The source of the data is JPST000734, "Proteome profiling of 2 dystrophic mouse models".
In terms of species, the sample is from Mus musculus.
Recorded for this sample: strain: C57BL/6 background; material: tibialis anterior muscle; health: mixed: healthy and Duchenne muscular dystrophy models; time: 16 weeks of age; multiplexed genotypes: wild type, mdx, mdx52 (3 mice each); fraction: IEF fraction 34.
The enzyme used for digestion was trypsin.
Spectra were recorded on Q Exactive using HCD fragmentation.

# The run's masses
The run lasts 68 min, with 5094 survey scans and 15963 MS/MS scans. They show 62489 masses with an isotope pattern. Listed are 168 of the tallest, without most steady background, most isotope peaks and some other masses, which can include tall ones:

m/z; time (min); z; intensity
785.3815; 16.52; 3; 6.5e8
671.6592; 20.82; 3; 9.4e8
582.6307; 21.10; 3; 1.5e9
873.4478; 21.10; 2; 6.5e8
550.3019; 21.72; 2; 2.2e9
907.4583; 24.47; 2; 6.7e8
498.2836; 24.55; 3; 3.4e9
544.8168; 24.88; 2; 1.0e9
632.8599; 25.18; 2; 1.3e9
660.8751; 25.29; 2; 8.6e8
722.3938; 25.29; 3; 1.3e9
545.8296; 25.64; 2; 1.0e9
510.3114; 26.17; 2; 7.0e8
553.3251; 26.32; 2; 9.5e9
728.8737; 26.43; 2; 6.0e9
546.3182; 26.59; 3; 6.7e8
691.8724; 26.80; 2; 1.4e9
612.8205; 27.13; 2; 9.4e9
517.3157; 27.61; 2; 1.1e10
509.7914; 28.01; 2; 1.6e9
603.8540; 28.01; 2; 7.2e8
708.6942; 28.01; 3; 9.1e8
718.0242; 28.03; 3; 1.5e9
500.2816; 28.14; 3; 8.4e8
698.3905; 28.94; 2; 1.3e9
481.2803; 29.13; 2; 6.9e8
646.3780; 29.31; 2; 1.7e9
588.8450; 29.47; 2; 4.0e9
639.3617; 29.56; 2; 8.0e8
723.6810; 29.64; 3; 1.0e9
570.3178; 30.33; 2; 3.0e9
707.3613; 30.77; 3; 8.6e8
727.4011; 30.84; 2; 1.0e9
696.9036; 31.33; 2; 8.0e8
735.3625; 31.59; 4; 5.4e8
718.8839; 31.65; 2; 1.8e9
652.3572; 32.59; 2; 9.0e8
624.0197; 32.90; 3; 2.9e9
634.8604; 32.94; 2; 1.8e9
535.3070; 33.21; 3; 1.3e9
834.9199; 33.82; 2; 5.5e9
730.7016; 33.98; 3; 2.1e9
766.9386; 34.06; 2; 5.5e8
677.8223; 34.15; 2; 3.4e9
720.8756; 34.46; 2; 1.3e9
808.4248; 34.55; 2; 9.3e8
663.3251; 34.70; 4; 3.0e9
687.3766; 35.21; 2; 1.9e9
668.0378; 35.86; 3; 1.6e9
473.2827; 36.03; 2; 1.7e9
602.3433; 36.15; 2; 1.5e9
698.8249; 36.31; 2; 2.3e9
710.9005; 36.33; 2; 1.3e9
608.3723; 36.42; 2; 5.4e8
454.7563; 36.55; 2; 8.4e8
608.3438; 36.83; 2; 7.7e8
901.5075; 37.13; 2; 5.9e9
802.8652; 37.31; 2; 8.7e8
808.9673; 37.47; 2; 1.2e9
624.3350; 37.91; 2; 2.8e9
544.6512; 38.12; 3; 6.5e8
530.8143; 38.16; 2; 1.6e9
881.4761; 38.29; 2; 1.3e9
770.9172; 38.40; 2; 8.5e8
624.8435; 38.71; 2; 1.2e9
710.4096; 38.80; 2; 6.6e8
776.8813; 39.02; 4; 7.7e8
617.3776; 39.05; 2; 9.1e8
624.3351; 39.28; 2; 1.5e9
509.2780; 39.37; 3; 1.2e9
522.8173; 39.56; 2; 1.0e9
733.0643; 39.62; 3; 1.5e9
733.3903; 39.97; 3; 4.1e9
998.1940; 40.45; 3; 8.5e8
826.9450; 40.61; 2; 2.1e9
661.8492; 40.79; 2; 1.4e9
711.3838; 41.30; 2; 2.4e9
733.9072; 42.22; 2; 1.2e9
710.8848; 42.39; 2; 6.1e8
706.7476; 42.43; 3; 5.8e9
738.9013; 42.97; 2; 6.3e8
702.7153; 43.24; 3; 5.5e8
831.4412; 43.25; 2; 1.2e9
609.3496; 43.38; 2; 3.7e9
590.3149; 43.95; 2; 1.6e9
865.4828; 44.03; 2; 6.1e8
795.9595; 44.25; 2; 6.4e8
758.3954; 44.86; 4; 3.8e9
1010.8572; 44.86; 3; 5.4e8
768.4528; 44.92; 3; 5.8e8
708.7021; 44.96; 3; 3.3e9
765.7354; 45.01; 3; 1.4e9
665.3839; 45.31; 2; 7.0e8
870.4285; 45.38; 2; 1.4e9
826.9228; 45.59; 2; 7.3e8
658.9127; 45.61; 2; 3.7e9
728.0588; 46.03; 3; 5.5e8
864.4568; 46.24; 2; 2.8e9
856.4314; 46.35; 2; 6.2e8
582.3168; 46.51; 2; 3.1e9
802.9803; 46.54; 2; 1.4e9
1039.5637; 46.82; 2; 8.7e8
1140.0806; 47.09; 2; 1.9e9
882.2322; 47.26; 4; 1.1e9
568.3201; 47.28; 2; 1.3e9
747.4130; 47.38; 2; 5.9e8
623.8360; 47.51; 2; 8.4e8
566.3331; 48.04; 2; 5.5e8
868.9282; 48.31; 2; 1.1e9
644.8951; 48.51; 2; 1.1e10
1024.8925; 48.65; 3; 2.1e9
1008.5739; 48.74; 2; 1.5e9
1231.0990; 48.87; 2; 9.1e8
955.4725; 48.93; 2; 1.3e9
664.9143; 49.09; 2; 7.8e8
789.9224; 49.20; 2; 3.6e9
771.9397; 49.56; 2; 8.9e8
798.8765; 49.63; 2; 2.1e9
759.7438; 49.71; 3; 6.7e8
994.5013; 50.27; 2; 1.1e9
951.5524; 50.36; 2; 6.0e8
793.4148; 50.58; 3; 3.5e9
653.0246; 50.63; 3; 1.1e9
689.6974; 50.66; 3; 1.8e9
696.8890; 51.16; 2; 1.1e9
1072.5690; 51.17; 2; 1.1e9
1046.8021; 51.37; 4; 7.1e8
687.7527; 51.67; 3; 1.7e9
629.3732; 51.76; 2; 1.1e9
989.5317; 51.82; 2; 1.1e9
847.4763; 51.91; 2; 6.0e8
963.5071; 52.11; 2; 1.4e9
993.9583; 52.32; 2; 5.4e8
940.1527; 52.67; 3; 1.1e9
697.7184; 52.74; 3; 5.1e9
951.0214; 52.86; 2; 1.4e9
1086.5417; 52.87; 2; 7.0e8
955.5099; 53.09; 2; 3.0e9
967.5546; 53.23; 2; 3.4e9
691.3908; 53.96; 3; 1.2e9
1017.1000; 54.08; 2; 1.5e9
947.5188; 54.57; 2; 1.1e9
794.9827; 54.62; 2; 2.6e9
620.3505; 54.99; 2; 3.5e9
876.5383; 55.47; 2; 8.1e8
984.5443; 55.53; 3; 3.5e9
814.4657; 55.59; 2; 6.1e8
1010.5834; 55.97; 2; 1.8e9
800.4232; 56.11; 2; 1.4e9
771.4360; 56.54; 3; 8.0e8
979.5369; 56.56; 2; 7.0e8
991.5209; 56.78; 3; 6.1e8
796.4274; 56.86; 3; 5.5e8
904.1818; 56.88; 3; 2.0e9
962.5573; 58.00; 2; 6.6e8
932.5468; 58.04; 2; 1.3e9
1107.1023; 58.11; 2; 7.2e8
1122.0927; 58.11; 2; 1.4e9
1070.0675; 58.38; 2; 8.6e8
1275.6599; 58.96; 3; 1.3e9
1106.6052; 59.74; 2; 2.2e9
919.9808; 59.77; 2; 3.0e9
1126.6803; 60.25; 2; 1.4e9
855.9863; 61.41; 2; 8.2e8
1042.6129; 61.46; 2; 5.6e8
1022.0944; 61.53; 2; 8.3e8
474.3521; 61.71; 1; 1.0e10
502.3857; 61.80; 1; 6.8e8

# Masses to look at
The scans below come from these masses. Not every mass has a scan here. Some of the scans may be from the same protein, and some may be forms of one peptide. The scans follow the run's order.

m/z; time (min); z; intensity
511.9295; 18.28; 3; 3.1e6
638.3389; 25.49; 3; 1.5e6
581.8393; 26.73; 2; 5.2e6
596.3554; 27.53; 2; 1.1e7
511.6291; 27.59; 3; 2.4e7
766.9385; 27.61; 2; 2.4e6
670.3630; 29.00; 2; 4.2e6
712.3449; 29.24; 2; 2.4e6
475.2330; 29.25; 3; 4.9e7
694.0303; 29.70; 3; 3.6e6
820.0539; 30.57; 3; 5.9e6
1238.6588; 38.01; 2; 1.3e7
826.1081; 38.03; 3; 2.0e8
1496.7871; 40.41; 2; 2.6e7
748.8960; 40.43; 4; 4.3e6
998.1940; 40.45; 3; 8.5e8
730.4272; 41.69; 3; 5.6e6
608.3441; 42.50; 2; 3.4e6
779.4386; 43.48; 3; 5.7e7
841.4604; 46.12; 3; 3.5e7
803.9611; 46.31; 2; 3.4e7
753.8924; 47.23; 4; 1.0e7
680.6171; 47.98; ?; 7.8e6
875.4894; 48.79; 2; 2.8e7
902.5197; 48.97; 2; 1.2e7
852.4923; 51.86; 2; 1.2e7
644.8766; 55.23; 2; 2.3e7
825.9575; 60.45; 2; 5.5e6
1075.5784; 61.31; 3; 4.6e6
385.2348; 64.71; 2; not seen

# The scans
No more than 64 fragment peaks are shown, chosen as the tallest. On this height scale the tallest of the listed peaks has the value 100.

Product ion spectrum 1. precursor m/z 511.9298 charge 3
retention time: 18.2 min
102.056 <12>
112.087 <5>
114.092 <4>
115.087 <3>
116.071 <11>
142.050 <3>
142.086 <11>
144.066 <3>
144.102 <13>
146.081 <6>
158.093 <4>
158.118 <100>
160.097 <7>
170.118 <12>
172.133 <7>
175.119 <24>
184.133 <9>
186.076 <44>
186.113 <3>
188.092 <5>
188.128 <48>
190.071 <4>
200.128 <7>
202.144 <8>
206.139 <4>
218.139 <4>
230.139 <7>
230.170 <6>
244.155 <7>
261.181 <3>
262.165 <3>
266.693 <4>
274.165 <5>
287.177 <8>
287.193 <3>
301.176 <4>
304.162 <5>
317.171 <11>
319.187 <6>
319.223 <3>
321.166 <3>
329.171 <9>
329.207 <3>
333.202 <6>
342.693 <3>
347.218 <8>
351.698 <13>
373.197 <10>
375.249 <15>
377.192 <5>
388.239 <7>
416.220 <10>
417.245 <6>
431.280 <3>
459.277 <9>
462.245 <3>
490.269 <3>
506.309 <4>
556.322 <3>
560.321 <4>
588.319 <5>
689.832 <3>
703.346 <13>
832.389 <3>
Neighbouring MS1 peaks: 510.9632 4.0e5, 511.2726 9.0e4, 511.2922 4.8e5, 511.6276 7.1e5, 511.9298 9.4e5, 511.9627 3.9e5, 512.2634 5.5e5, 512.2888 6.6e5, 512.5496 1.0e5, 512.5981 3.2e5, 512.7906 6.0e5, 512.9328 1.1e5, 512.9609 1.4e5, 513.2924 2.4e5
Candidates, best first: {"(tmt)-GTAEDEERLER": 0.99}
From: Carnosine N-methyltransferase (Carnmt1, Q80UY1)
Labelled peaks: 175.12 is y1, 351.70 is y5^2, 703.35 is b5, 102.06 is imm E, 416.22 is y6^2, 459.28 is b3, 287.18 is y4^2, 388.24 is b2, 417.25 is y3, 230.17 is tag ion, 588.32 is b4, 112.09 is imm R-NH3, 304.16 is y2, 560.32 is a4, 158.09 is y1-NH3, 832.39 is b6, 431.28 is a3, 287.19 is b1, 342.69 is y5-H2O^2, 556.32 is y4-NH3

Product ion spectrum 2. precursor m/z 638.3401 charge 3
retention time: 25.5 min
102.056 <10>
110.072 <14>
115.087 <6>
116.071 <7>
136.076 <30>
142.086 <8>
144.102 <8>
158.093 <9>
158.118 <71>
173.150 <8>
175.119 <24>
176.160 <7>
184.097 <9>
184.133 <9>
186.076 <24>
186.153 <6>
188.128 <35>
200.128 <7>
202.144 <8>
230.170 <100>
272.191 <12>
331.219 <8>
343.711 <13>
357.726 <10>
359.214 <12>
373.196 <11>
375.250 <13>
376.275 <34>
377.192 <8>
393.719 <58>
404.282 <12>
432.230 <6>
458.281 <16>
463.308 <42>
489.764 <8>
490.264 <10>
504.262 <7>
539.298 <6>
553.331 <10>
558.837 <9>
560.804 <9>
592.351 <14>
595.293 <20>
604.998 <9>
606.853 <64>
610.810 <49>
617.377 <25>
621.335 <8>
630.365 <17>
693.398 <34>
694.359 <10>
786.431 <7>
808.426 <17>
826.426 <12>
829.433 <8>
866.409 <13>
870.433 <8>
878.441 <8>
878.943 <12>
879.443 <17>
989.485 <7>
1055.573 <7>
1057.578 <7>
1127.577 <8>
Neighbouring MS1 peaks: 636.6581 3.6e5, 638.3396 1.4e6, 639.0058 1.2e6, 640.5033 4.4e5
Candidates, best first: {"(tmt)-K(succ)RGDGYVDTESK(tmt)": 0.90}
From: Selenoprotein W (Selenow, P63300)
Labelled peaks: 230.17 is tag ion, 393.72 is b4^2, 610.81 is b8^2, 463.31 is y2, 376.28 is y1, 693.40 is y4, 136.08 is imm Y, 808.43 is y5, 458.28 is b1, 592.35 is y3, 826.43 is b5-NH3, 102.06 is imm E, 1127.58 is y8, 989.49 is b6-NH3, 786.43 is b4

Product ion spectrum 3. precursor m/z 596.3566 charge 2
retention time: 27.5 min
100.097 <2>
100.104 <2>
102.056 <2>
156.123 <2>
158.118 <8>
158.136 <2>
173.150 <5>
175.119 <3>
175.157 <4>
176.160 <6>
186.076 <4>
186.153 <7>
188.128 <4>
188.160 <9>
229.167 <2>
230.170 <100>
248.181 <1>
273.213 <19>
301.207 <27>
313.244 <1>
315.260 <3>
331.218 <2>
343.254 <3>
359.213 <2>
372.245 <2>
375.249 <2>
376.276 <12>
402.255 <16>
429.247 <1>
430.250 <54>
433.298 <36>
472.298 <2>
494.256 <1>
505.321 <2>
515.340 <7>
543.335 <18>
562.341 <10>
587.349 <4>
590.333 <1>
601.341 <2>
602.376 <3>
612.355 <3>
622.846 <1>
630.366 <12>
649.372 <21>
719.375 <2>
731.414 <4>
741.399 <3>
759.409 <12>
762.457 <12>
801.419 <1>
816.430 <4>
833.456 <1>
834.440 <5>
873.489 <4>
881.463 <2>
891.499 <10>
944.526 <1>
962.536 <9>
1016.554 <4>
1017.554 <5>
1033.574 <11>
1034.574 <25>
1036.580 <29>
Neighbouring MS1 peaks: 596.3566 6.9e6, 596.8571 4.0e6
Candidates, best first: {"(tmt)-AELSEGK(tmt)": 0.99}
From: Tropomyosin alpha-1 chain (Tpm1, P58771)
Labelled peaks: 230.17 is tag ion, 430.25 is b2, 433.30 is y2, 301.21 is b1, 649.37 is y4, 273.21 is a1, 543.34 is b3, 402.26 is a2, 630.37 is b4, 762.46 is y5, 759.41 is b5, 376.28 is y1, 562.34 is y3, 891.50 is y6, 515.34 is a3, 731.41 is a5, 587.35 is p-H2O^2, 816.43 is b6, 873.49 is y6-H2O, 741.40 is b5-H2O, 602.38 is a4, 612.36 is b4-H2O, 102.06 is imm E

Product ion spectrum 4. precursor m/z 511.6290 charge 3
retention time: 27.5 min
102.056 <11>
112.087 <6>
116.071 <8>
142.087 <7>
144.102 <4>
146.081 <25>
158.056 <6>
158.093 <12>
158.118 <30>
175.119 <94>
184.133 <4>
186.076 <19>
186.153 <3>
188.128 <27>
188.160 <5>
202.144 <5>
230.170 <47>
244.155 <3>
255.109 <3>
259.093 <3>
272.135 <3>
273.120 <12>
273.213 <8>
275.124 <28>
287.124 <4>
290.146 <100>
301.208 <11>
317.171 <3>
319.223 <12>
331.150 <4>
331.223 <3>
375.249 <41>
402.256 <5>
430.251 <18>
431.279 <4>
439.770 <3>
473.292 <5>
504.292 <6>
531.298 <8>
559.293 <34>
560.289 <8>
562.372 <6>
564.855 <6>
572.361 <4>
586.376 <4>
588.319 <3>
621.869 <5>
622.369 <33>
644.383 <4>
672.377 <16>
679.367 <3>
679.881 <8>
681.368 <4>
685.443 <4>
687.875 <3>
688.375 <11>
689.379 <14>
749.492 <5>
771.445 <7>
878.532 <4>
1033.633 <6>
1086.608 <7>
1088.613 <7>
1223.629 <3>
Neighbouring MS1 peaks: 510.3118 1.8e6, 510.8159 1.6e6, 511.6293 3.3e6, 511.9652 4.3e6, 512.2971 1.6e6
Candidates, best first: {"(tmt)-AEEIVK(tmt)DDR": 0.99}
From: Xin actin-binding repeat-containing protein 2 (Xirp2, Q4U4S6)
Labelled peaks: 290.15 is y2, 175.12 is y1, 230.17 is tag ion, 559.29 is b3, 622.37 is b7^2, 430.25 is b2, 672.38 is b4, 158.09 is y1-NH3, 273.12 is y2-NH3, 102.06 is imm E, 301.21 is b1, 679.88 is b8^2, 531.30 is a3, 273.21 is a1, 771.45 is b5, 1086.61 is y7-NH3, 112.09 is imm R-NH3, 564.86 is b6^2, 473.29 is internal K(tmt)D, 402.26 is a2, 572.36 is internal VK(tmt)D, 685.44 is internal IVK(tmt)D, 644.38 is a4, 588.32 is internal K(tmt)DD, 259.09 is internal EE, 272.14 is y2-H2O

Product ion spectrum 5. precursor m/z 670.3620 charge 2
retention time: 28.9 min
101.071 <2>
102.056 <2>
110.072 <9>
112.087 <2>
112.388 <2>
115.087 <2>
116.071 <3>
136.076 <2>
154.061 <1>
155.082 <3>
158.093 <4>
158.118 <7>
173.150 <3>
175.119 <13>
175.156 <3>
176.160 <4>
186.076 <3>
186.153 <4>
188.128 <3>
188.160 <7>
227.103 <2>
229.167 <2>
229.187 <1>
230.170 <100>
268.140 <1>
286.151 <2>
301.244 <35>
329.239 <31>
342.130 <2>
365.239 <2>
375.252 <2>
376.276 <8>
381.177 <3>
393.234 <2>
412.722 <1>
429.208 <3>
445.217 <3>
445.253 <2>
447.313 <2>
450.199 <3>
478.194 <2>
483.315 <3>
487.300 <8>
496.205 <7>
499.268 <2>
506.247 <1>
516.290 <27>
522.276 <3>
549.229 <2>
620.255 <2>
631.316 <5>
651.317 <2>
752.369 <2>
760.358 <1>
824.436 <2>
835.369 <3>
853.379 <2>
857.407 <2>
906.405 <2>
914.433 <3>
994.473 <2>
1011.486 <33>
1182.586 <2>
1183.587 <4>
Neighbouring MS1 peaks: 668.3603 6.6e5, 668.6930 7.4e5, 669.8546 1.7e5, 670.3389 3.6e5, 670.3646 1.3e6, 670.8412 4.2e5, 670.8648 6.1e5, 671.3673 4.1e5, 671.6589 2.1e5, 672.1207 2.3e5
Candidates, best first: {"(tmt)-VPGPEDAAQAR": 0.99}
From: Egl nine homolog 1 (Egln1, Q91YE3)
Labelled peaks: 230.17 is tag ion, 301.24 is a1, 1011.49 is y10, 329.24 is b1, 516.29 is y5, 175.12 is y1, 496.21 is internal PGPED, 631.32 is y6, 158.09 is y1-NH3, 914.43 is y9, 381.18 is internal PGPE, 483.32 is b3, 429.21 is y8^2, 155.08 is internal PG, 102.06 is imm E, 112.09 is imm R-NH3, 857.41 is y8, 824.44 is b6, 227.10 is internal PE, 342.13 is internal PED, 101.07 is imm Q, 499.27 is y5-NH3, 445.25 is y4, 760.36 is y7, 506.25 is y10^2

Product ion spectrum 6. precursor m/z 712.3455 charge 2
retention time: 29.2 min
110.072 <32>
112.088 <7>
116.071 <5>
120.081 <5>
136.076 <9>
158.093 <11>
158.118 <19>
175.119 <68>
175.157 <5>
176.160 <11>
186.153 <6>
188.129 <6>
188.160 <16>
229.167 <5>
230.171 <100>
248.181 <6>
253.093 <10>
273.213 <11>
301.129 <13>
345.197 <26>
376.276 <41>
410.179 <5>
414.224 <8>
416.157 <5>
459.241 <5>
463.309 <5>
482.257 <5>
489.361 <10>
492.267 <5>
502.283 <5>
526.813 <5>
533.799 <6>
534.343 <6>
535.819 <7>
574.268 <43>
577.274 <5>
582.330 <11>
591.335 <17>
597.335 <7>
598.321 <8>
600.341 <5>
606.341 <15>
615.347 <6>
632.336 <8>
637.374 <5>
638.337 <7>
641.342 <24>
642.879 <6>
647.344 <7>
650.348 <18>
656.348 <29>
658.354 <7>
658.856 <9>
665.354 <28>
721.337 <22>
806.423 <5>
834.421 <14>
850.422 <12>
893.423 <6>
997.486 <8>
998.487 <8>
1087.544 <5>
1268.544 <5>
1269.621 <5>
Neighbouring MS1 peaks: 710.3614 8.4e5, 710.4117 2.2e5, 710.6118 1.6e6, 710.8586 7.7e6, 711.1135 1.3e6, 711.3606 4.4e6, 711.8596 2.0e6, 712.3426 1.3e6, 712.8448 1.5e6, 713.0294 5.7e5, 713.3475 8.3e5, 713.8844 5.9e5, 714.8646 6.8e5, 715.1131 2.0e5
Candidates, best first: {"(tmt)-DNDFIYHDR": 0.99}
From: Programmed cell death 6-interacting protein (Pdcd6ip, Q9WU78)
Labelled peaks: 230.17 is tag ion, 175.12 is y1, 574.27 is b3, 110.07 is imm H, 345.20 is b1, 721.34 is b4, 834.42 is b5, 850.42 is y6, 158.09 is y1-NH3, 136.08 is imm Y, 998.49 is b6 isotope, 997.49 is b6, 112.09 is imm R-NH3, 806.42 is a5, 410.18 is y3-NH3, 459.24 is b2, 120.08 is imm F, 416.16 is internal YHD

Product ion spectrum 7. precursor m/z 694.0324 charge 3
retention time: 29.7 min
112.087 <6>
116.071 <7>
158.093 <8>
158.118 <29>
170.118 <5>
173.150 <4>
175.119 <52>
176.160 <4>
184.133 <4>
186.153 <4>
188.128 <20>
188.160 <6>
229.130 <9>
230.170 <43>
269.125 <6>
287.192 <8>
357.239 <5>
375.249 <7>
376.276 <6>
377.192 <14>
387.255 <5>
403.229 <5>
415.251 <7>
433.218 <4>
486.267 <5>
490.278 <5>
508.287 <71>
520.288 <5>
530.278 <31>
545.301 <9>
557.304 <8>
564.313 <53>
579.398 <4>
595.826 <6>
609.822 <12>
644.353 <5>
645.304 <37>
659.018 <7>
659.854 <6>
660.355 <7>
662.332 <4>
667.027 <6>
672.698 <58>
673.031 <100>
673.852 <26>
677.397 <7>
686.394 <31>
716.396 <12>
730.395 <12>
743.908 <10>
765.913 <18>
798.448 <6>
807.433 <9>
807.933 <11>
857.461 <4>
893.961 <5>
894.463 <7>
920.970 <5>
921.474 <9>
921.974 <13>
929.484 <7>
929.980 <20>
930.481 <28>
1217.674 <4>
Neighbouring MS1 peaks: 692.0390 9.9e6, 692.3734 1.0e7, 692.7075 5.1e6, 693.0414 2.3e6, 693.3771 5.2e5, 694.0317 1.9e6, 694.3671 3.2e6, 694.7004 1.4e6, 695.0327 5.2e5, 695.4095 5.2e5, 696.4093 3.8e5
Candidates, best first: {"(tmt)-GQDDSK(tmt)EQLAM(ox)VER": 0.75, "anything else": 0.25}
Labelled peaks: 673.03 is p-CH4SO^3 isotope, 672.70 is p-CH4SO^3, 175.12 is y1, 230.17 is tag ion, 645.30 is b4, 530.28 is b3, 673.85 is b8^2, 765.91 is b10^2, 609.82 is b7^2, 730.40 is b9^2, 545.30 is b6^2, 287.19 is b1, 158.09 is y1-NH3, 557.30 is y5-CH4SO, 415.25 is b2, 798.45 is y7-CH4SO, 112.09 is imm R-NH3, 403.23 is y3, 486.27 is y4-CH4SO, 387.26 is a2

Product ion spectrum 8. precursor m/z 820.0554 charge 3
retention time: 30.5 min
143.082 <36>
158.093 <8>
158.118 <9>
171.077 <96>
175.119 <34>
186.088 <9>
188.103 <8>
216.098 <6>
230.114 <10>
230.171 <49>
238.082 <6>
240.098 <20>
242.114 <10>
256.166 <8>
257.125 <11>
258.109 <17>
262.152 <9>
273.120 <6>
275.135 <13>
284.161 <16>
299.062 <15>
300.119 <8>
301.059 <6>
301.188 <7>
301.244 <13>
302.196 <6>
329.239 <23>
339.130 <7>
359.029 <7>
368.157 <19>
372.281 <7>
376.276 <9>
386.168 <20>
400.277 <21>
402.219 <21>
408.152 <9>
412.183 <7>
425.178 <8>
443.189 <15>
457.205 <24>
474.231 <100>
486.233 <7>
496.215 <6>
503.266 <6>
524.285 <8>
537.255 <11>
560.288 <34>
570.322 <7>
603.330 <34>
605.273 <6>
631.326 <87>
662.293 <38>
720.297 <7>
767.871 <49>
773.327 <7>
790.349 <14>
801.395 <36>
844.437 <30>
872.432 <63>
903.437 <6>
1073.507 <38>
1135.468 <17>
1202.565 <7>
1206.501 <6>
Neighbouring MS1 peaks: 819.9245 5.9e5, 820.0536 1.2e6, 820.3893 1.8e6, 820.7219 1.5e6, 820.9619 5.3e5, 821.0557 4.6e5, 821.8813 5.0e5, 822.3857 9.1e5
Candidates, best first: {"(tmt)-GDTGAP(ox)GAP(ox)GSQGAP(ox)GLQGMP(ox)GER": 0.75, "anything else": 0.25}
From: Collagen alpha-1(I) chain (Col1a1, P11087), if the peptide is right
Labelled peaks: 474.23 is y4, 171.08 is internal P(ox)G, 631.33 is b5, 872.43 is b8, 230.17 is tag ion, 1073.51 is y10, 662.29 is y6, 801.40 is b7, 143.08 is internal P(ox)G-CO, 175.12 is y1, 560.29 is b4, 603.33 is a5, 844.44 is a8, 457.21 is y4-NH3, 402.22 is b2, 386.17 is internal P(ox)GSQ, 240.10 is internal P(ox)GS-H2O, 258.11 is internal P(ox)GS, 284.16 is internal P(ox)GL, 443.19 is internal P(ox)GSQG, 790.35 is y7, 537.26 is y10^2, 257.13 is internal QGA, 230.11 is internal TGA, 242.11 is internal GAP(ox), 186.09 is internal QG, 300.12 is internal P(ox)GE, 158.09 is y1-NH3, 188.10 is internal SQ-CO, 773.33 is y7-NH3, 412.18 is internal P(ox)GAP(ox)G, 605.27 is y5, 903.44 is y8, 503.27 is b3, 273.12 is internal GSQ, 216.10 is internal SQ

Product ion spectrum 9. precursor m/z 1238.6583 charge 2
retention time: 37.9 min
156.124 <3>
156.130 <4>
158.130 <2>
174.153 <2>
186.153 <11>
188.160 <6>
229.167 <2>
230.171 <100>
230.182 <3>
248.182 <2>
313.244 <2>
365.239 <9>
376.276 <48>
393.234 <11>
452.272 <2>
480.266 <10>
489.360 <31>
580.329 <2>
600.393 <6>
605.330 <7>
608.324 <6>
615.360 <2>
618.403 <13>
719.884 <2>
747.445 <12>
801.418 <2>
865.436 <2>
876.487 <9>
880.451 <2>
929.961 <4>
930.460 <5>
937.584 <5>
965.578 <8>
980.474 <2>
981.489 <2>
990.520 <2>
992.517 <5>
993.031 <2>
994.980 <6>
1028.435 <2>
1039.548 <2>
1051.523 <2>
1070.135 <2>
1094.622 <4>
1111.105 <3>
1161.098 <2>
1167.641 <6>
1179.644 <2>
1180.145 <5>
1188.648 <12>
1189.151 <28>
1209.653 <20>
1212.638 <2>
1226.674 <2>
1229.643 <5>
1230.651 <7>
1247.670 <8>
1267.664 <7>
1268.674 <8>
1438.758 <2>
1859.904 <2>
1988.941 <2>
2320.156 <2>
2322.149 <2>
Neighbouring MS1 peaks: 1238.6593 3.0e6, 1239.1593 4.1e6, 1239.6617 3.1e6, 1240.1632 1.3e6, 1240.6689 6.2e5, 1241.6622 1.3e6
Candidates, best first: {"(tmt)-YSQK(tmt)EDK(succ)YEEEIK(tmt)": 0.90}
From: Tropomyosin alpha-1 chain (Tpm1, P58771) (or a close relative)
Labelled peaks: 230.17 is tag ion, 376.28 is y1, 489.36 is y2, 1209.65 is b6, 618.40 is y3, 747.45 is y4, 393.23 is b1, 480.27 is b2, 876.49 is y5, 365.24 is a1, 965.58 is b4, 1268.67 is y7 isotope, 1267.66 is y7, 605.33 is b6^2, 608.32 is b3, 600.39 is y3-H2O, 930.46 is b10^2 isotope, 937.58 is a4, 1229.64 is p-H2O^2, 1094.62 is b5, 929.96 is b10^2, 1039.55 is y6, 865.44 is b9^2, 990.52 is y11-NH3^2, 452.27 is a2, 580.33 is a3

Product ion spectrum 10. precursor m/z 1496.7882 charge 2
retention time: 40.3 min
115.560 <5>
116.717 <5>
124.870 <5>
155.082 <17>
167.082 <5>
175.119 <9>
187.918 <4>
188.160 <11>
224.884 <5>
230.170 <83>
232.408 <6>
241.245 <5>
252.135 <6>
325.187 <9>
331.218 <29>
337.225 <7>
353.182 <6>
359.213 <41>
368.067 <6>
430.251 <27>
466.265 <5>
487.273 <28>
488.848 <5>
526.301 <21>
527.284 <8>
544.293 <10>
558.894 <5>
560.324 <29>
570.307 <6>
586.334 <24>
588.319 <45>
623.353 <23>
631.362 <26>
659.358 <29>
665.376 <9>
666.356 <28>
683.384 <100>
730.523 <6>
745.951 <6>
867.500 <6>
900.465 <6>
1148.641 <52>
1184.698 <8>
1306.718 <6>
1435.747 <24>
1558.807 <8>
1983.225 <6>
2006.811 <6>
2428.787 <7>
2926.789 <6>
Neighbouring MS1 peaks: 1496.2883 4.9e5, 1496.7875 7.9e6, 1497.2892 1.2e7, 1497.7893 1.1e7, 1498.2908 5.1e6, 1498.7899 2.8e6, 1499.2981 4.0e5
Candidates, best first: {"(tmt)-EAGTAPAK(tmt)EEDEASPPSALPPGLGSR": 0.99}
From: MyBP-C slow (Mybpc1, G0YZM8)
Labelled peaks: 683.38 is y7, 230.17 is tag ion, 1148.64 is y12, 588.32 is b4, 359.21 is b1, 560.32 is a4, 331.22 is a1, 659.36 is b5, 487.27 is b3, 666.36 is y7-NH3, 430.25 is b2, 631.36 is a5, 586.33 is y6, 1435.75 is y15, 155.08 is internal PG, 175.12 is y1, 325.19 is internal PGLG, 665.38 is y7-H2O, 1184.70 is b8, 570.31 is b4-H2O, 353.18 is internal ASPP, 252.14 is internal PPG, 1306.72 is y14, 867.50 is y9, 466.27 is internal PPSAL

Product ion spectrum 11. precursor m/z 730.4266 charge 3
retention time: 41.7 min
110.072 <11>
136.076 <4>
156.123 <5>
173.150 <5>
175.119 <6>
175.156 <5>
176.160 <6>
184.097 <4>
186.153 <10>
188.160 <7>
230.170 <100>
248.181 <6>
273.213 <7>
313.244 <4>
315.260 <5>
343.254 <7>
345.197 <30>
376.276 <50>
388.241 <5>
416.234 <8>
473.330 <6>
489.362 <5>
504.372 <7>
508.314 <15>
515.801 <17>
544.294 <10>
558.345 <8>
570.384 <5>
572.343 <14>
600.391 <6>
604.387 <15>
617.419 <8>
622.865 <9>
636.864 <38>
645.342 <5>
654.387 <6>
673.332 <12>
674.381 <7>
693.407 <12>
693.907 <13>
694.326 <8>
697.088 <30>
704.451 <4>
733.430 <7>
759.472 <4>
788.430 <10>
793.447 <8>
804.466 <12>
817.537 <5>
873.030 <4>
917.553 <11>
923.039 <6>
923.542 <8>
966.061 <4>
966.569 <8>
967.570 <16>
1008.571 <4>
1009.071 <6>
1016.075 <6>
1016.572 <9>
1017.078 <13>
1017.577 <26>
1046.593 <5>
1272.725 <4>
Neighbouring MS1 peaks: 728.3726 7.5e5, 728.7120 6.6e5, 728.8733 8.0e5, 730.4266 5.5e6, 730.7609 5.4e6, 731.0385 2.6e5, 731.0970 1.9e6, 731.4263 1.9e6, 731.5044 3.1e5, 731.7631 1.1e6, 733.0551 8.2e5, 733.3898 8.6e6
Candidates, best first: {"(tmt)-DAQEK(tmt)LELAEK(succ)K(tmt)": 0.90}
From: Tropomyosin alpha-1 chain (Tpm1, P58771) (or a close relative)
Labelled peaks: 230.17 is tag ion, 376.28 is y1, 636.86 is b7^2, 345.20 is b1, 515.80 is b5^2, 604.39 is y2, 572.34 is b6^2, 693.91 is b8^2 isotope, 693.41 is b8^2, 804.47 is y4, 673.33 is b4, 917.55 is y5, 544.29 is b3, 416.23 is b2, 923.54 is y11^2 isotope, 793.45 is b10^2, 733.43 is y3, 923.04 is y11^2, 600.39 is internal EK(tmt)L, 388.24 is a2, 645.34 is a4, 1046.59 is y6, 1272.73 is b7

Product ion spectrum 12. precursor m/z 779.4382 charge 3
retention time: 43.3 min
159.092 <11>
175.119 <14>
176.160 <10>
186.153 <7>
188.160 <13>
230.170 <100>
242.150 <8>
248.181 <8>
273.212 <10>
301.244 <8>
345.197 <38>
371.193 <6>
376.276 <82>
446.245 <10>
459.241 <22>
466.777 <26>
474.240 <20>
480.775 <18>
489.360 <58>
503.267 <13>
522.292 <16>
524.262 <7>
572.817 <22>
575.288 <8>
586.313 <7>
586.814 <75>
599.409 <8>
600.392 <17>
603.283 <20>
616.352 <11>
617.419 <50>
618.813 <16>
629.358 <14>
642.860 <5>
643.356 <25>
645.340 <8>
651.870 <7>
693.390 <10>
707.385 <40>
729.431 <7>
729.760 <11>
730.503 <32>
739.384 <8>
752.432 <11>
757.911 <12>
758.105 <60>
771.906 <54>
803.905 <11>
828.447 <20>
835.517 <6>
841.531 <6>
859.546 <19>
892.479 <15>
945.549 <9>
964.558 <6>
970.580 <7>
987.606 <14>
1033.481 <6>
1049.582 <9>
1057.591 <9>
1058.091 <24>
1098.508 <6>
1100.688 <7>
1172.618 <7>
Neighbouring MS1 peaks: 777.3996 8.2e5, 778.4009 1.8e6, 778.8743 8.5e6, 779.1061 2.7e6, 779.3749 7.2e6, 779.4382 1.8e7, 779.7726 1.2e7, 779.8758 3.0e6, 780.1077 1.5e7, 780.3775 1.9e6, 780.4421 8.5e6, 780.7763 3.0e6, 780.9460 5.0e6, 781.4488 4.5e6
Candidates, best first: {"(tmt)-DEEK(tmt)M(ox)ELQEIQLK(tmt)": 0.50, "(tmt)-DEEK(tmt)M(ox)EIQEIQLK(tmt)": 0.50}
From: Tropomyosin alpha-1 chain (Tpm1, P58771) (or a close relative)
Labelled peaks (first sequence): 230.17 is tag ion, 376.28 is y1, 758.11 is p-CH4SO^3, 489.36 is y2, 617.42 is y3, 345.20 is b1, 730.50 is y4, 603.28 is b3, 474.24 is b2, 859.55 is y5, 480.78 is b4^2, 600.39 is y3-NH3, 618.81 is b6^2, 987.61 is y6, 616.35 is internal EEK(tmt), 803.91 is b9^2, 446.25 is a2, 575.29 is a3, 599.41 is y3-H2O, 739.38 is b8^2, 970.58 is y6-NH3, 1100.69 is y7, 1172.62 is b6-CH4SO, 371.19 is internal ELQ, 841.53 is y5-H2O
Likely co-fragmented peptide: (tmt)-GGDVSVC(cam)EWYR, 2+, precursor 778.87. Ions: 175.12 is y1, 459.24 is b3, 524.26 is y3, 645.34 is b5, 1033.48 is b8, 1098.51 is y8

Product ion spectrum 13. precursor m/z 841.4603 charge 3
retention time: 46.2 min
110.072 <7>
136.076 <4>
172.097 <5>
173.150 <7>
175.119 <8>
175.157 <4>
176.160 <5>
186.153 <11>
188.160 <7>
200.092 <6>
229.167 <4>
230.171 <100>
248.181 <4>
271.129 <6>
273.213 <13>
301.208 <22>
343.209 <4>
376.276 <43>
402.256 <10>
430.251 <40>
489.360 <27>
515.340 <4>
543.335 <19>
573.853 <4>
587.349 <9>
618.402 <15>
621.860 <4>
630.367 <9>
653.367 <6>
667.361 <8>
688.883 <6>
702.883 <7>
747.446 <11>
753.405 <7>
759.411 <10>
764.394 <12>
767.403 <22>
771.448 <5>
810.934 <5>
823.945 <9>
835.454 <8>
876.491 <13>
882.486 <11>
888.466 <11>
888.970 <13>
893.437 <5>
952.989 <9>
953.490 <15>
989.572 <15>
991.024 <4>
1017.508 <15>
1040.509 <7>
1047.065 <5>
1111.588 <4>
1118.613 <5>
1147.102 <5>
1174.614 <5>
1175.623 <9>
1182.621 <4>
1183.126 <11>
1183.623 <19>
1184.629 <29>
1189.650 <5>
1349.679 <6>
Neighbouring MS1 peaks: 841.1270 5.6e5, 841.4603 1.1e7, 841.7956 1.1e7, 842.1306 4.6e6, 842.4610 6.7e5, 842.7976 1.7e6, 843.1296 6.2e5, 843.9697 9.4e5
Relative to scan 3, this peptide measures about 1330.66 Da heavier. Recurring here: scan 3's b1, b2, b3, b4, b5 and y1.
Candidates, best first: {"(tmt)-AELSEGK(tmt)C(cam)AELEEELK(tmt)": 0.99}
From: Tropomyosin alpha-1 chain (Tpm1, P58771)
Labelled peaks: 230.17 is tag ion, 376.28 is y1, 430.25 is b2, 489.36 is y2, 767.40 is b10^2, 301.21 is b1, 543.34 is b3, 1017.51 is b14^2, 989.57 is y6, 953.49 is b13^2 isotope, 618.40 is y3, 273.21 is a1, 888.97 is b12^2 isotope, 876.49 is y5, 747.45 is y4, 882.49 is y11^2, 888.47 is b12^2, 759.41 is b5, 402.26 is a2, 952.99 is b13^2, 587.35 is b7^2, 630.37 is b4, 823.95 is b11^2, 835.45 is p-H2O^3, 667.36 is b8^2, 702.88 is b9^2, 1349.68 is y9, 1047.07 is y14^2, 1118.61 is y7, 1189.65 is y8, 515.34 is a3, 1111.59 is y15^2

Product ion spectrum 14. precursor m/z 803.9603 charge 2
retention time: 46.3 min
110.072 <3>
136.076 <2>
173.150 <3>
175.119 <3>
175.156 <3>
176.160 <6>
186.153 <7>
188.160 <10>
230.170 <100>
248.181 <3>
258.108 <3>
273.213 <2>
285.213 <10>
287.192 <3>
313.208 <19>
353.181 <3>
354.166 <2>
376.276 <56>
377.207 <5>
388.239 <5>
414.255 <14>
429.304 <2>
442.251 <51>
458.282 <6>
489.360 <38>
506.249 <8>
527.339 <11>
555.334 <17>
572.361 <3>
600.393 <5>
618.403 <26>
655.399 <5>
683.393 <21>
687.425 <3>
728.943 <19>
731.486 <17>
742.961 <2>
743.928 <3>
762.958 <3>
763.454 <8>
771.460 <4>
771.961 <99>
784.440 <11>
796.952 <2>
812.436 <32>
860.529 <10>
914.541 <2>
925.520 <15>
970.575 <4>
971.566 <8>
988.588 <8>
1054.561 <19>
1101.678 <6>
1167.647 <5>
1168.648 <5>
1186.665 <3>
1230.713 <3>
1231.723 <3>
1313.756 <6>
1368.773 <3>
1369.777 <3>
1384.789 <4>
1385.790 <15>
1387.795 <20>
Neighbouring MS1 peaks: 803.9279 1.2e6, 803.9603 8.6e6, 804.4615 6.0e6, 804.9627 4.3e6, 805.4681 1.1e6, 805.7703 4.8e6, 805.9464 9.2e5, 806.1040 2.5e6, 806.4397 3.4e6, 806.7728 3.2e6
Candidates, best first: {"(tmt)-M(ox)ELQEIQ(deam)LK(tmt)": 0.50, "(tmt)-M(ox)EIQEIQ(deam)LK(tmt)": 0.50}
From: Tropomyosin alpha-1 chain (Tpm1, P58771) (or a close relative)
Labelled peaks (first sequence): 230.17 is tag ion, 771.96 is p-CH4SO^2, 376.28 is y1, 442.25 is b2-CH4SO, 489.36 is y2, 812.44 is b5-CH4SO, 618.40 is y3, 683.39 is b4-CH4SO, 1054.56 is b7-CH4SO, 731.49 is y4, 555.33 is b3-CH4SO, 925.52 is b6-CH4SO, 860.53 is y5, 506.25 is b2, 971.57 is y6-NH3, 988.59 is y6, 1101.68 is y7, 377.21 is b1, 1168.65 is b8-CH4SO isotope, 1167.65 is b8-CH4SO, 600.39 is y3-H2O, 970.58 is y6-H2O, 1231.72 is y8 isotope, 1230.71 is y8

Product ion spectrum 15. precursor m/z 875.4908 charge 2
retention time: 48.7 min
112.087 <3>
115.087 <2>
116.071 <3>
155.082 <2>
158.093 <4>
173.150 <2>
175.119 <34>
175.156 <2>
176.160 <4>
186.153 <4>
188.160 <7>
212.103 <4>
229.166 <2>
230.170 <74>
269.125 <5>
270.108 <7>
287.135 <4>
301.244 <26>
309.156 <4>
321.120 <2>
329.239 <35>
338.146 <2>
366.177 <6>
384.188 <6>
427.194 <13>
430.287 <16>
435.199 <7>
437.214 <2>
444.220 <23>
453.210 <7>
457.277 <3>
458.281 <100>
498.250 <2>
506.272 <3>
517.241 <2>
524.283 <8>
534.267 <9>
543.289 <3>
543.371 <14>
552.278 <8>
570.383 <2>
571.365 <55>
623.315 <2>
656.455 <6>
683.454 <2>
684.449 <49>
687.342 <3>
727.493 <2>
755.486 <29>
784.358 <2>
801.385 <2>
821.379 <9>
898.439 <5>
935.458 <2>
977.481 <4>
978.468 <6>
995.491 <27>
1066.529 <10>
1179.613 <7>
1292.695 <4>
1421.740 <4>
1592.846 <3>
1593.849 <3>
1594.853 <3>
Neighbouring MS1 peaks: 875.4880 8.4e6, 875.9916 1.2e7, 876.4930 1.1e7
Candidates, best first: {"(tmt)-VEILAPPNGSVPGDR": 0.99}
From: Aminoacyl tRNA synthase complex-interacting multifunctional protein 1 (Aimp1, P31230)
Labelled peaks: 458.28 is b2, 230.17 is tag ion, 571.37 is b3, 684.45 is b4, 329.24 is b1, 175.12 is y1, 755.49 is b5, 995.49 is y10, 301.24 is a1, 444.22 is y4, 430.29 is a2, 543.37 is a3, 427.19 is y4-NH3, 1066.53 is y11, 552.28 is internal PPNGSV, 453.21 is internal PPNGS, 1179.61 is y12, 270.11 is internal PGD, 656.46 is a4, 366.18 is internal PPNG, 978.47 is y10-NH3, 269.13 is internal PNG, 898.44 is y9, 977.48 is y10-H2O, 1292.70 is y13, 158.09 is y1-NH3, 212.10 is internal PN, 309.16 is internal PPN, 1421.74 is y14, 687.34 is y7, 112.09 is imm R-NH3, 543.29 is y5, 801.39 is y8, 727.49 is a5, 498.25 is y10^2, 155.08 is internal PG, 784.36 is y8-NH3

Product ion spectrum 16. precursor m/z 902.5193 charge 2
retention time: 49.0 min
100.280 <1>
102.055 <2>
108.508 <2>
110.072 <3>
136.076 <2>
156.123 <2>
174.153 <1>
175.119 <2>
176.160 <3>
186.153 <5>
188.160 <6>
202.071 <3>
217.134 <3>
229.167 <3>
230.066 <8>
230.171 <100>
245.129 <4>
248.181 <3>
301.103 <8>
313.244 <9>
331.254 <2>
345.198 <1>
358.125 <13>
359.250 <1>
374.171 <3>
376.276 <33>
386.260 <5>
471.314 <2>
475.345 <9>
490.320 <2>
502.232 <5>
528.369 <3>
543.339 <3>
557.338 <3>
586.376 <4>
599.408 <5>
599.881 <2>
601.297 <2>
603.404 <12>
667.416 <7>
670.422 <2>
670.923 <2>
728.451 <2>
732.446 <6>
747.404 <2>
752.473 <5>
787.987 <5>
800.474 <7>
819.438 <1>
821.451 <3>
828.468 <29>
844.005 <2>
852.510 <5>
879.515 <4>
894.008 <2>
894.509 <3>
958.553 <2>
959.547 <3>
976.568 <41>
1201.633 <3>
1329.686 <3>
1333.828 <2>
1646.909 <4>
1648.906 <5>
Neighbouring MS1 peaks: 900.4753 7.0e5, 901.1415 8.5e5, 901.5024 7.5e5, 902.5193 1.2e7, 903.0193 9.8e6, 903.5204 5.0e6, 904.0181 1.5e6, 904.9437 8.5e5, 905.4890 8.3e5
Candidates, best first: {"(tmt)-EAGLK(succ)PFEQVK(tmt)": 0.85, "anything else": 0.15}
From: Long-chain-fatty-acid--CoA ligase 1 (Acsl1, P41216)
Labelled peaks: 230.17 is tag ion, 976.57 is y6, 376.28 is y1, 828.47 is b5, 603.40 is y3, 475.35 is y2, 800.47 is a5, 732.45 is y4, 502.23 is internal PFEQ, 879.52 is y5, 586.38 is y3-NH3, 374.17 is internal PFE, 1201.63 is b8, 1329.69 is b9, 894.51 is p-NH3^2 isotope, 959.55 is y6-NH3, 102.06 is imm E, 958.55 is y6-H2O, 601.30 is internal PFEQV, 894.01 is p-NH3^2, 359.25 is y1-NH3

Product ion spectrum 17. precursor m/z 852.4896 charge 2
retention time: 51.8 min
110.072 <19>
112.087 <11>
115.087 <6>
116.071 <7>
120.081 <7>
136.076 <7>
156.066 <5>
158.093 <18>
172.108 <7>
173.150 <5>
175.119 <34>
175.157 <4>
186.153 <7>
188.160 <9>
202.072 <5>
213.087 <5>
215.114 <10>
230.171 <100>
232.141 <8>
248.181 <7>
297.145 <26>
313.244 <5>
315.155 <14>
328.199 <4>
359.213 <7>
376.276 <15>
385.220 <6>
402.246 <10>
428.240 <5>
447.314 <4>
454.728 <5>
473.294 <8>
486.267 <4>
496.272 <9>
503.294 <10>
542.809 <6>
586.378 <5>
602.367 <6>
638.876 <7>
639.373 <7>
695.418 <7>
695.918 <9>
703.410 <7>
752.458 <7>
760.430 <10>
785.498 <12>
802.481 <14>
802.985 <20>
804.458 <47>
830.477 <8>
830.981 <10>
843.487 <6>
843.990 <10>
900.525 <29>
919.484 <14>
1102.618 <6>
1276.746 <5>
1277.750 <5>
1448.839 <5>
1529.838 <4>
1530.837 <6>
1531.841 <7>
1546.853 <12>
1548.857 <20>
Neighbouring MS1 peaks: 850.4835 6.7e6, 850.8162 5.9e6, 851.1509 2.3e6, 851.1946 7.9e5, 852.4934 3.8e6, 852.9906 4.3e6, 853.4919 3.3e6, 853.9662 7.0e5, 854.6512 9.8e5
Candidates, best first: {"(tmt)-TLLK(succ)DTTVTGLGR": 0.90}
From: Trifunctional enzyme subunit alpha, mitochondrial (Hadha, Q8BMS1)
Labelled peaks: 230.17 is tag ion, 804.46 is y8, 175.12 is y1, 900.53 is b5, 158.09 is y1-NH3, 919.48 is y9, 785.50 is b4, 112.09 is imm R-NH3, 402.25 is y4, 503.29 is y5, 215.11 is y2-NH3, 843.99 is p-H2O^2 isotope, 232.14 is y2, 703.41 is y7, 542.81 is b7-H2O^2, 1102.62 is b7, 843.49 is p-H2O^2, 602.37 is y6, 385.22 is y4-NH3, 328.20 is y3-NH3, 486.27 is y5-NH3

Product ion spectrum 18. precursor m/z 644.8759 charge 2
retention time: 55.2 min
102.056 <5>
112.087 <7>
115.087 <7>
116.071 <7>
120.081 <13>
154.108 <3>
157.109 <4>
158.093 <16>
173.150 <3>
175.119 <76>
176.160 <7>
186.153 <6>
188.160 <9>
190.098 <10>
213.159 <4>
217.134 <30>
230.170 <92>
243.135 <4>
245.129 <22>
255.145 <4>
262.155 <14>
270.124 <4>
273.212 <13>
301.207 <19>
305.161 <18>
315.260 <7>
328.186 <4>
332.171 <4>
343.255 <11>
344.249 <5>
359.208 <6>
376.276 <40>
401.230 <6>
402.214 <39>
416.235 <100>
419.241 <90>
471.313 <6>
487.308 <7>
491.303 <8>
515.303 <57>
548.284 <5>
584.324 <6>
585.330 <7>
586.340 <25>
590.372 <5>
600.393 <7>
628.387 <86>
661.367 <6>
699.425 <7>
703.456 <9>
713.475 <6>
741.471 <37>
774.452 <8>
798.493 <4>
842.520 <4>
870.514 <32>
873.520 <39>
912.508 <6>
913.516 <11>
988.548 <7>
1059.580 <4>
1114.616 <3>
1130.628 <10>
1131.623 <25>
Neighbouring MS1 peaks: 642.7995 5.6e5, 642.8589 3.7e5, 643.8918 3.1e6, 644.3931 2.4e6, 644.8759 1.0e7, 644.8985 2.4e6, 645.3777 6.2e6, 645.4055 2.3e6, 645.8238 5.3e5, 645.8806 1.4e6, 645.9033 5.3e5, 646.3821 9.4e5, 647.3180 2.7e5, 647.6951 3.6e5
Candidates, best first: {"(tmt)-ADVLLEPFR": 0.99}
From: Alpha-methylacyl-CoA racemase (Amacr, O09174)
Labelled peaks: 416.24 is b2, 230.17 is tag ion, 419.24 is y3, 628.39 is b4, 175.12 is y1, 515.30 is b3, 402.21 is y3-NH3, 873.52 is y7, 741.47 is b5, 870.51 is b6, 217.13 is internal PF-CO, 245.13 is internal PF, 301.21 is b1, 305.16 is y2-NH3, 158.09 is y1-NH3, 273.21 is a1, 120.08 is imm F, 774.45 is y6, 487.31 is a3, 600.39 is a4, 988.55 is y8, 112.09 is imm R-NH3, 713.48 is a5, 661.37 is y5, 401.23 is y3-H2O, 102.06 is imm E, 548.28 is y4, 328.19 is internal DVL, 842.52 is a6, 243.14 is internal LE, 213.16 is internal VL, 157.11 is y1-H2O
Likely co-fragmented peptide: (tmt)-LQDLVDK(tmt), 2+, precursor 644.90. Ions: 376.28 is y1, 471.31 is b2, 491.30 is y2, 586.34 is b3, 590.37 is y3, 699.43 is b4, 703.46 is y4, 798.49 is b5, 913.52 is b6

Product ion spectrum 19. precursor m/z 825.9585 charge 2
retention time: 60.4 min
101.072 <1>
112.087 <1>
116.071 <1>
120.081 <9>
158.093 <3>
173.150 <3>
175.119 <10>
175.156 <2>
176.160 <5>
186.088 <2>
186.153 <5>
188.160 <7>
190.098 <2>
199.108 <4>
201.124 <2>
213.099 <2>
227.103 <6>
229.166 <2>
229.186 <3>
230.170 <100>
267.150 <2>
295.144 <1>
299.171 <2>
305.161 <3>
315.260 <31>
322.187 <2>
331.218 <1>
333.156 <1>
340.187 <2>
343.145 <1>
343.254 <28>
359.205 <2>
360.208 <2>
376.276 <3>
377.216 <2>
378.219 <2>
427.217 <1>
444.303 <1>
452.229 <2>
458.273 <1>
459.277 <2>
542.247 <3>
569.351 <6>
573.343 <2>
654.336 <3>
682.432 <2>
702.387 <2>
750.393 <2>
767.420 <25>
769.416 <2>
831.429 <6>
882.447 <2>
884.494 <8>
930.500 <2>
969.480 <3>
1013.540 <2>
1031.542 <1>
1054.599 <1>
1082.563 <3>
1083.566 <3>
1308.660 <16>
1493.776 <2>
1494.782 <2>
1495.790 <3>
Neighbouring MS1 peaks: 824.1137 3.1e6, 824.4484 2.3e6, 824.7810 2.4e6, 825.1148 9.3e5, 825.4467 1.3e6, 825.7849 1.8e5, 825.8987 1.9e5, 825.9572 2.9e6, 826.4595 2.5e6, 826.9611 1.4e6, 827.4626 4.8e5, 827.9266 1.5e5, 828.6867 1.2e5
Candidates, best first: {"(tmt)-LPELSDLGQFFR": 0.99}
From: Long-chain-fatty-acid--CoA ligase 6 (Acsl6, Q91WC3)
Labelled peaks: 230.17 is tag ion, 315.26 is a1, 343.25 is b1, 767.42 is y6, 1308.66 is y11, 175.12 is y1, 120.08 is imm F, 884.49 is b6, 227.10 is internal PE, 569.35 is b3, 199.11 is internal PE-CO, 305.16 is y2-NH3, 542.25 is internal PELSD, 1083.57 is y9 isotope, 158.09 is y1-NH3, 1082.56 is y9, 969.48 is y8, 654.34 is y5, 299.17 is internal LGQ, 682.43 is b4, 186.09 is internal GQ, 452.23 is y3-NH3, 322.19 is y2, 340.19 is internal PEL, 267.15 is internal FF-CO, 201.12 is internal LS, 882.45 is y7, 750.39 is y6-NH3, 427.22 is internal PELS, 101.07 is imm Q, 1054.60 is b8, 112.09 is imm R-NH3, 295.14 is internal FF, 333.16 is internal GQF

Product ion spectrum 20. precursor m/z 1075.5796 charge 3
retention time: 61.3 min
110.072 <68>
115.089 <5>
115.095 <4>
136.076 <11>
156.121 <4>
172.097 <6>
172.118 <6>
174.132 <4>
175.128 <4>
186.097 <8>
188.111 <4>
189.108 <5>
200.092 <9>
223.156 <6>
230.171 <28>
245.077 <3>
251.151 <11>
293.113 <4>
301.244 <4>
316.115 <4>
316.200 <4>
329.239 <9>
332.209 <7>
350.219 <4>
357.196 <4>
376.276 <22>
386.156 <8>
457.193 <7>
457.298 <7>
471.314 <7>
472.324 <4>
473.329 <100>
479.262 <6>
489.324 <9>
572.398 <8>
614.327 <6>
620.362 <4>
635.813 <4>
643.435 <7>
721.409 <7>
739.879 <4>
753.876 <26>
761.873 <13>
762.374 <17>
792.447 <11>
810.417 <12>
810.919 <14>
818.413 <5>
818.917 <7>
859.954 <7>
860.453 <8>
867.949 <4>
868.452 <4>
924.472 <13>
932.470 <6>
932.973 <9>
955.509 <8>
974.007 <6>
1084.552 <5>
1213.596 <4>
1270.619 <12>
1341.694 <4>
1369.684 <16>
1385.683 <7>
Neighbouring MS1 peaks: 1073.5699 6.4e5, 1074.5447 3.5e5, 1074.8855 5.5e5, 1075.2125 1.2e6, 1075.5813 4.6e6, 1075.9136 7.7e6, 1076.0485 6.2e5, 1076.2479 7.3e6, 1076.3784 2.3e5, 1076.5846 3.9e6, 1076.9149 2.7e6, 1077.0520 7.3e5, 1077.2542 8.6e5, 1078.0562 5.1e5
Candidates, best first: unknown

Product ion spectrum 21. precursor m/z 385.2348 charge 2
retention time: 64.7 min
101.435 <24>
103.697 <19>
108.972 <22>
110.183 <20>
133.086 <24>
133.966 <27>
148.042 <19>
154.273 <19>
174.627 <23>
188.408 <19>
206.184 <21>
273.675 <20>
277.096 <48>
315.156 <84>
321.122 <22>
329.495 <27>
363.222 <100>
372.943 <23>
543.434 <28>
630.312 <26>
Candidates, best first: none found

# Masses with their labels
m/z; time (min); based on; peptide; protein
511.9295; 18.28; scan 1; (tmt)-GTAEDEERLER; Carnmt1
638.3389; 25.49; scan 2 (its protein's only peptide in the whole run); (tmt)-K(succ)RGDGYVDTESK(tmt); Selenow (rests on one peptide)
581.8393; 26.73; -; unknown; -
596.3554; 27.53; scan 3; (tmt)-AELSEGK(tmt); Tpm1
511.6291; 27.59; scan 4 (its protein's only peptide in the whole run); (tmt)-AEEIVK(tmt)DDR; Xirp2 (rests on one peptide)
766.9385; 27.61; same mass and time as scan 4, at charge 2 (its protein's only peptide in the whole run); (tmt)-AEEIVK(tmt)DDR; Xirp2 (rests on one peptide)
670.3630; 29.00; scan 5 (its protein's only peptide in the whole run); (tmt)-VPGPEDAAQAR; Egln1 (rests on one peptide)
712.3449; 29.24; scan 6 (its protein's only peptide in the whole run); (tmt)-DNDFIYHDR; Pdcd6ip (rests on one peptide)
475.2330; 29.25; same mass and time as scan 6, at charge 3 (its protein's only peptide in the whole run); (tmt)-DNDFIYHDR; Pdcd6ip (rests on one peptide)
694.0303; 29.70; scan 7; (tmt)-GQDDSK(tmt)EQLAM(ox)VER (uncertain); -
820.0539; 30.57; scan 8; (tmt)-GDTGAP(ox)GAP(ox)GSQGAP(ox)GLQGMP(ox)GER (uncertain); Col1a1, if the peptide is right
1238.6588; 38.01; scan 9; (tmt)-YSQK(tmt)EDK(succ)YEEEIK(tmt); Tpm1 (or a close relative)
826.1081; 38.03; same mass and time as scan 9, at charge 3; (tmt)-YSQK(tmt)EDK(succ)YEEEIK(tmt); Tpm1 (or a close relative)
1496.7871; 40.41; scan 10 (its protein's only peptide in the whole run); (tmt)-EAGTAPAK(tmt)EEDEASPPSALPPGLGSR; Mybpc1 (rests on one peptide)
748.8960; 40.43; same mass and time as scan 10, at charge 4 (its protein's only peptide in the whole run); (tmt)-EAGTAPAK(tmt)EEDEASPPSALPPGLGSR; Mybpc1 (rests on one peptide)
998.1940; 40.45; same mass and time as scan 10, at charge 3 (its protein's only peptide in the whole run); (tmt)-EAGTAPAK(tmt)EEDEASPPSALPPGLGSR; Mybpc1 (rests on one peptide)
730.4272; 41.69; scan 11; (tmt)-DAQEK(tmt)LELAEK(succ)K(tmt); Tpm1 (or a close relative)
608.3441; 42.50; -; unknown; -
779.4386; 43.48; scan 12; (tmt)-DEEK(tmt)M(ox)ELQEIQLK(tmt) (I or L uncertain); Tpm1 (or a close relative)
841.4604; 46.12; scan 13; (tmt)-AELSEGK(tmt)C(cam)AELEEELK(tmt); Tpm1
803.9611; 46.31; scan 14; (tmt)-M(ox)ELQEIQ(deam)LK(tmt) (I or L uncertain); Tpm1 (or a close relative)
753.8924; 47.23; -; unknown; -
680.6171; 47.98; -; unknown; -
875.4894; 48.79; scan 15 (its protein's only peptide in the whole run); (tmt)-VEILAPPNGSVPGDR; Aimp1 (rests on one peptide)
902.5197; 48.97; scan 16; (tmt)-EAGLK(succ)PFEQVK(tmt); Acsl1
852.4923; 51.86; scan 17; (tmt)-TLLK(succ)DTTVTGLGR; Hadha
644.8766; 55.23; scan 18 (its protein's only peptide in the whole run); (tmt)-ADVLLEPFR; Amacr (rests on one peptide)
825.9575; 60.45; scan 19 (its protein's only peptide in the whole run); (tmt)-LPELSDLGQFFR; Acsl6 (rests on one peptide)
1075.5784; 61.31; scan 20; unknown; -
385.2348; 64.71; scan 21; unknown; -

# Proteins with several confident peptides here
- Scans 3, 9, 11, 12, 13 and 14: 6 peptides of Tropomyosin alpha-1 chain (Tpm1, P58771). These scans cover residues 66-77, 137-149, 183-198 and 214-226 of its 284 residues. 4 of the peptides could also come from a close relative.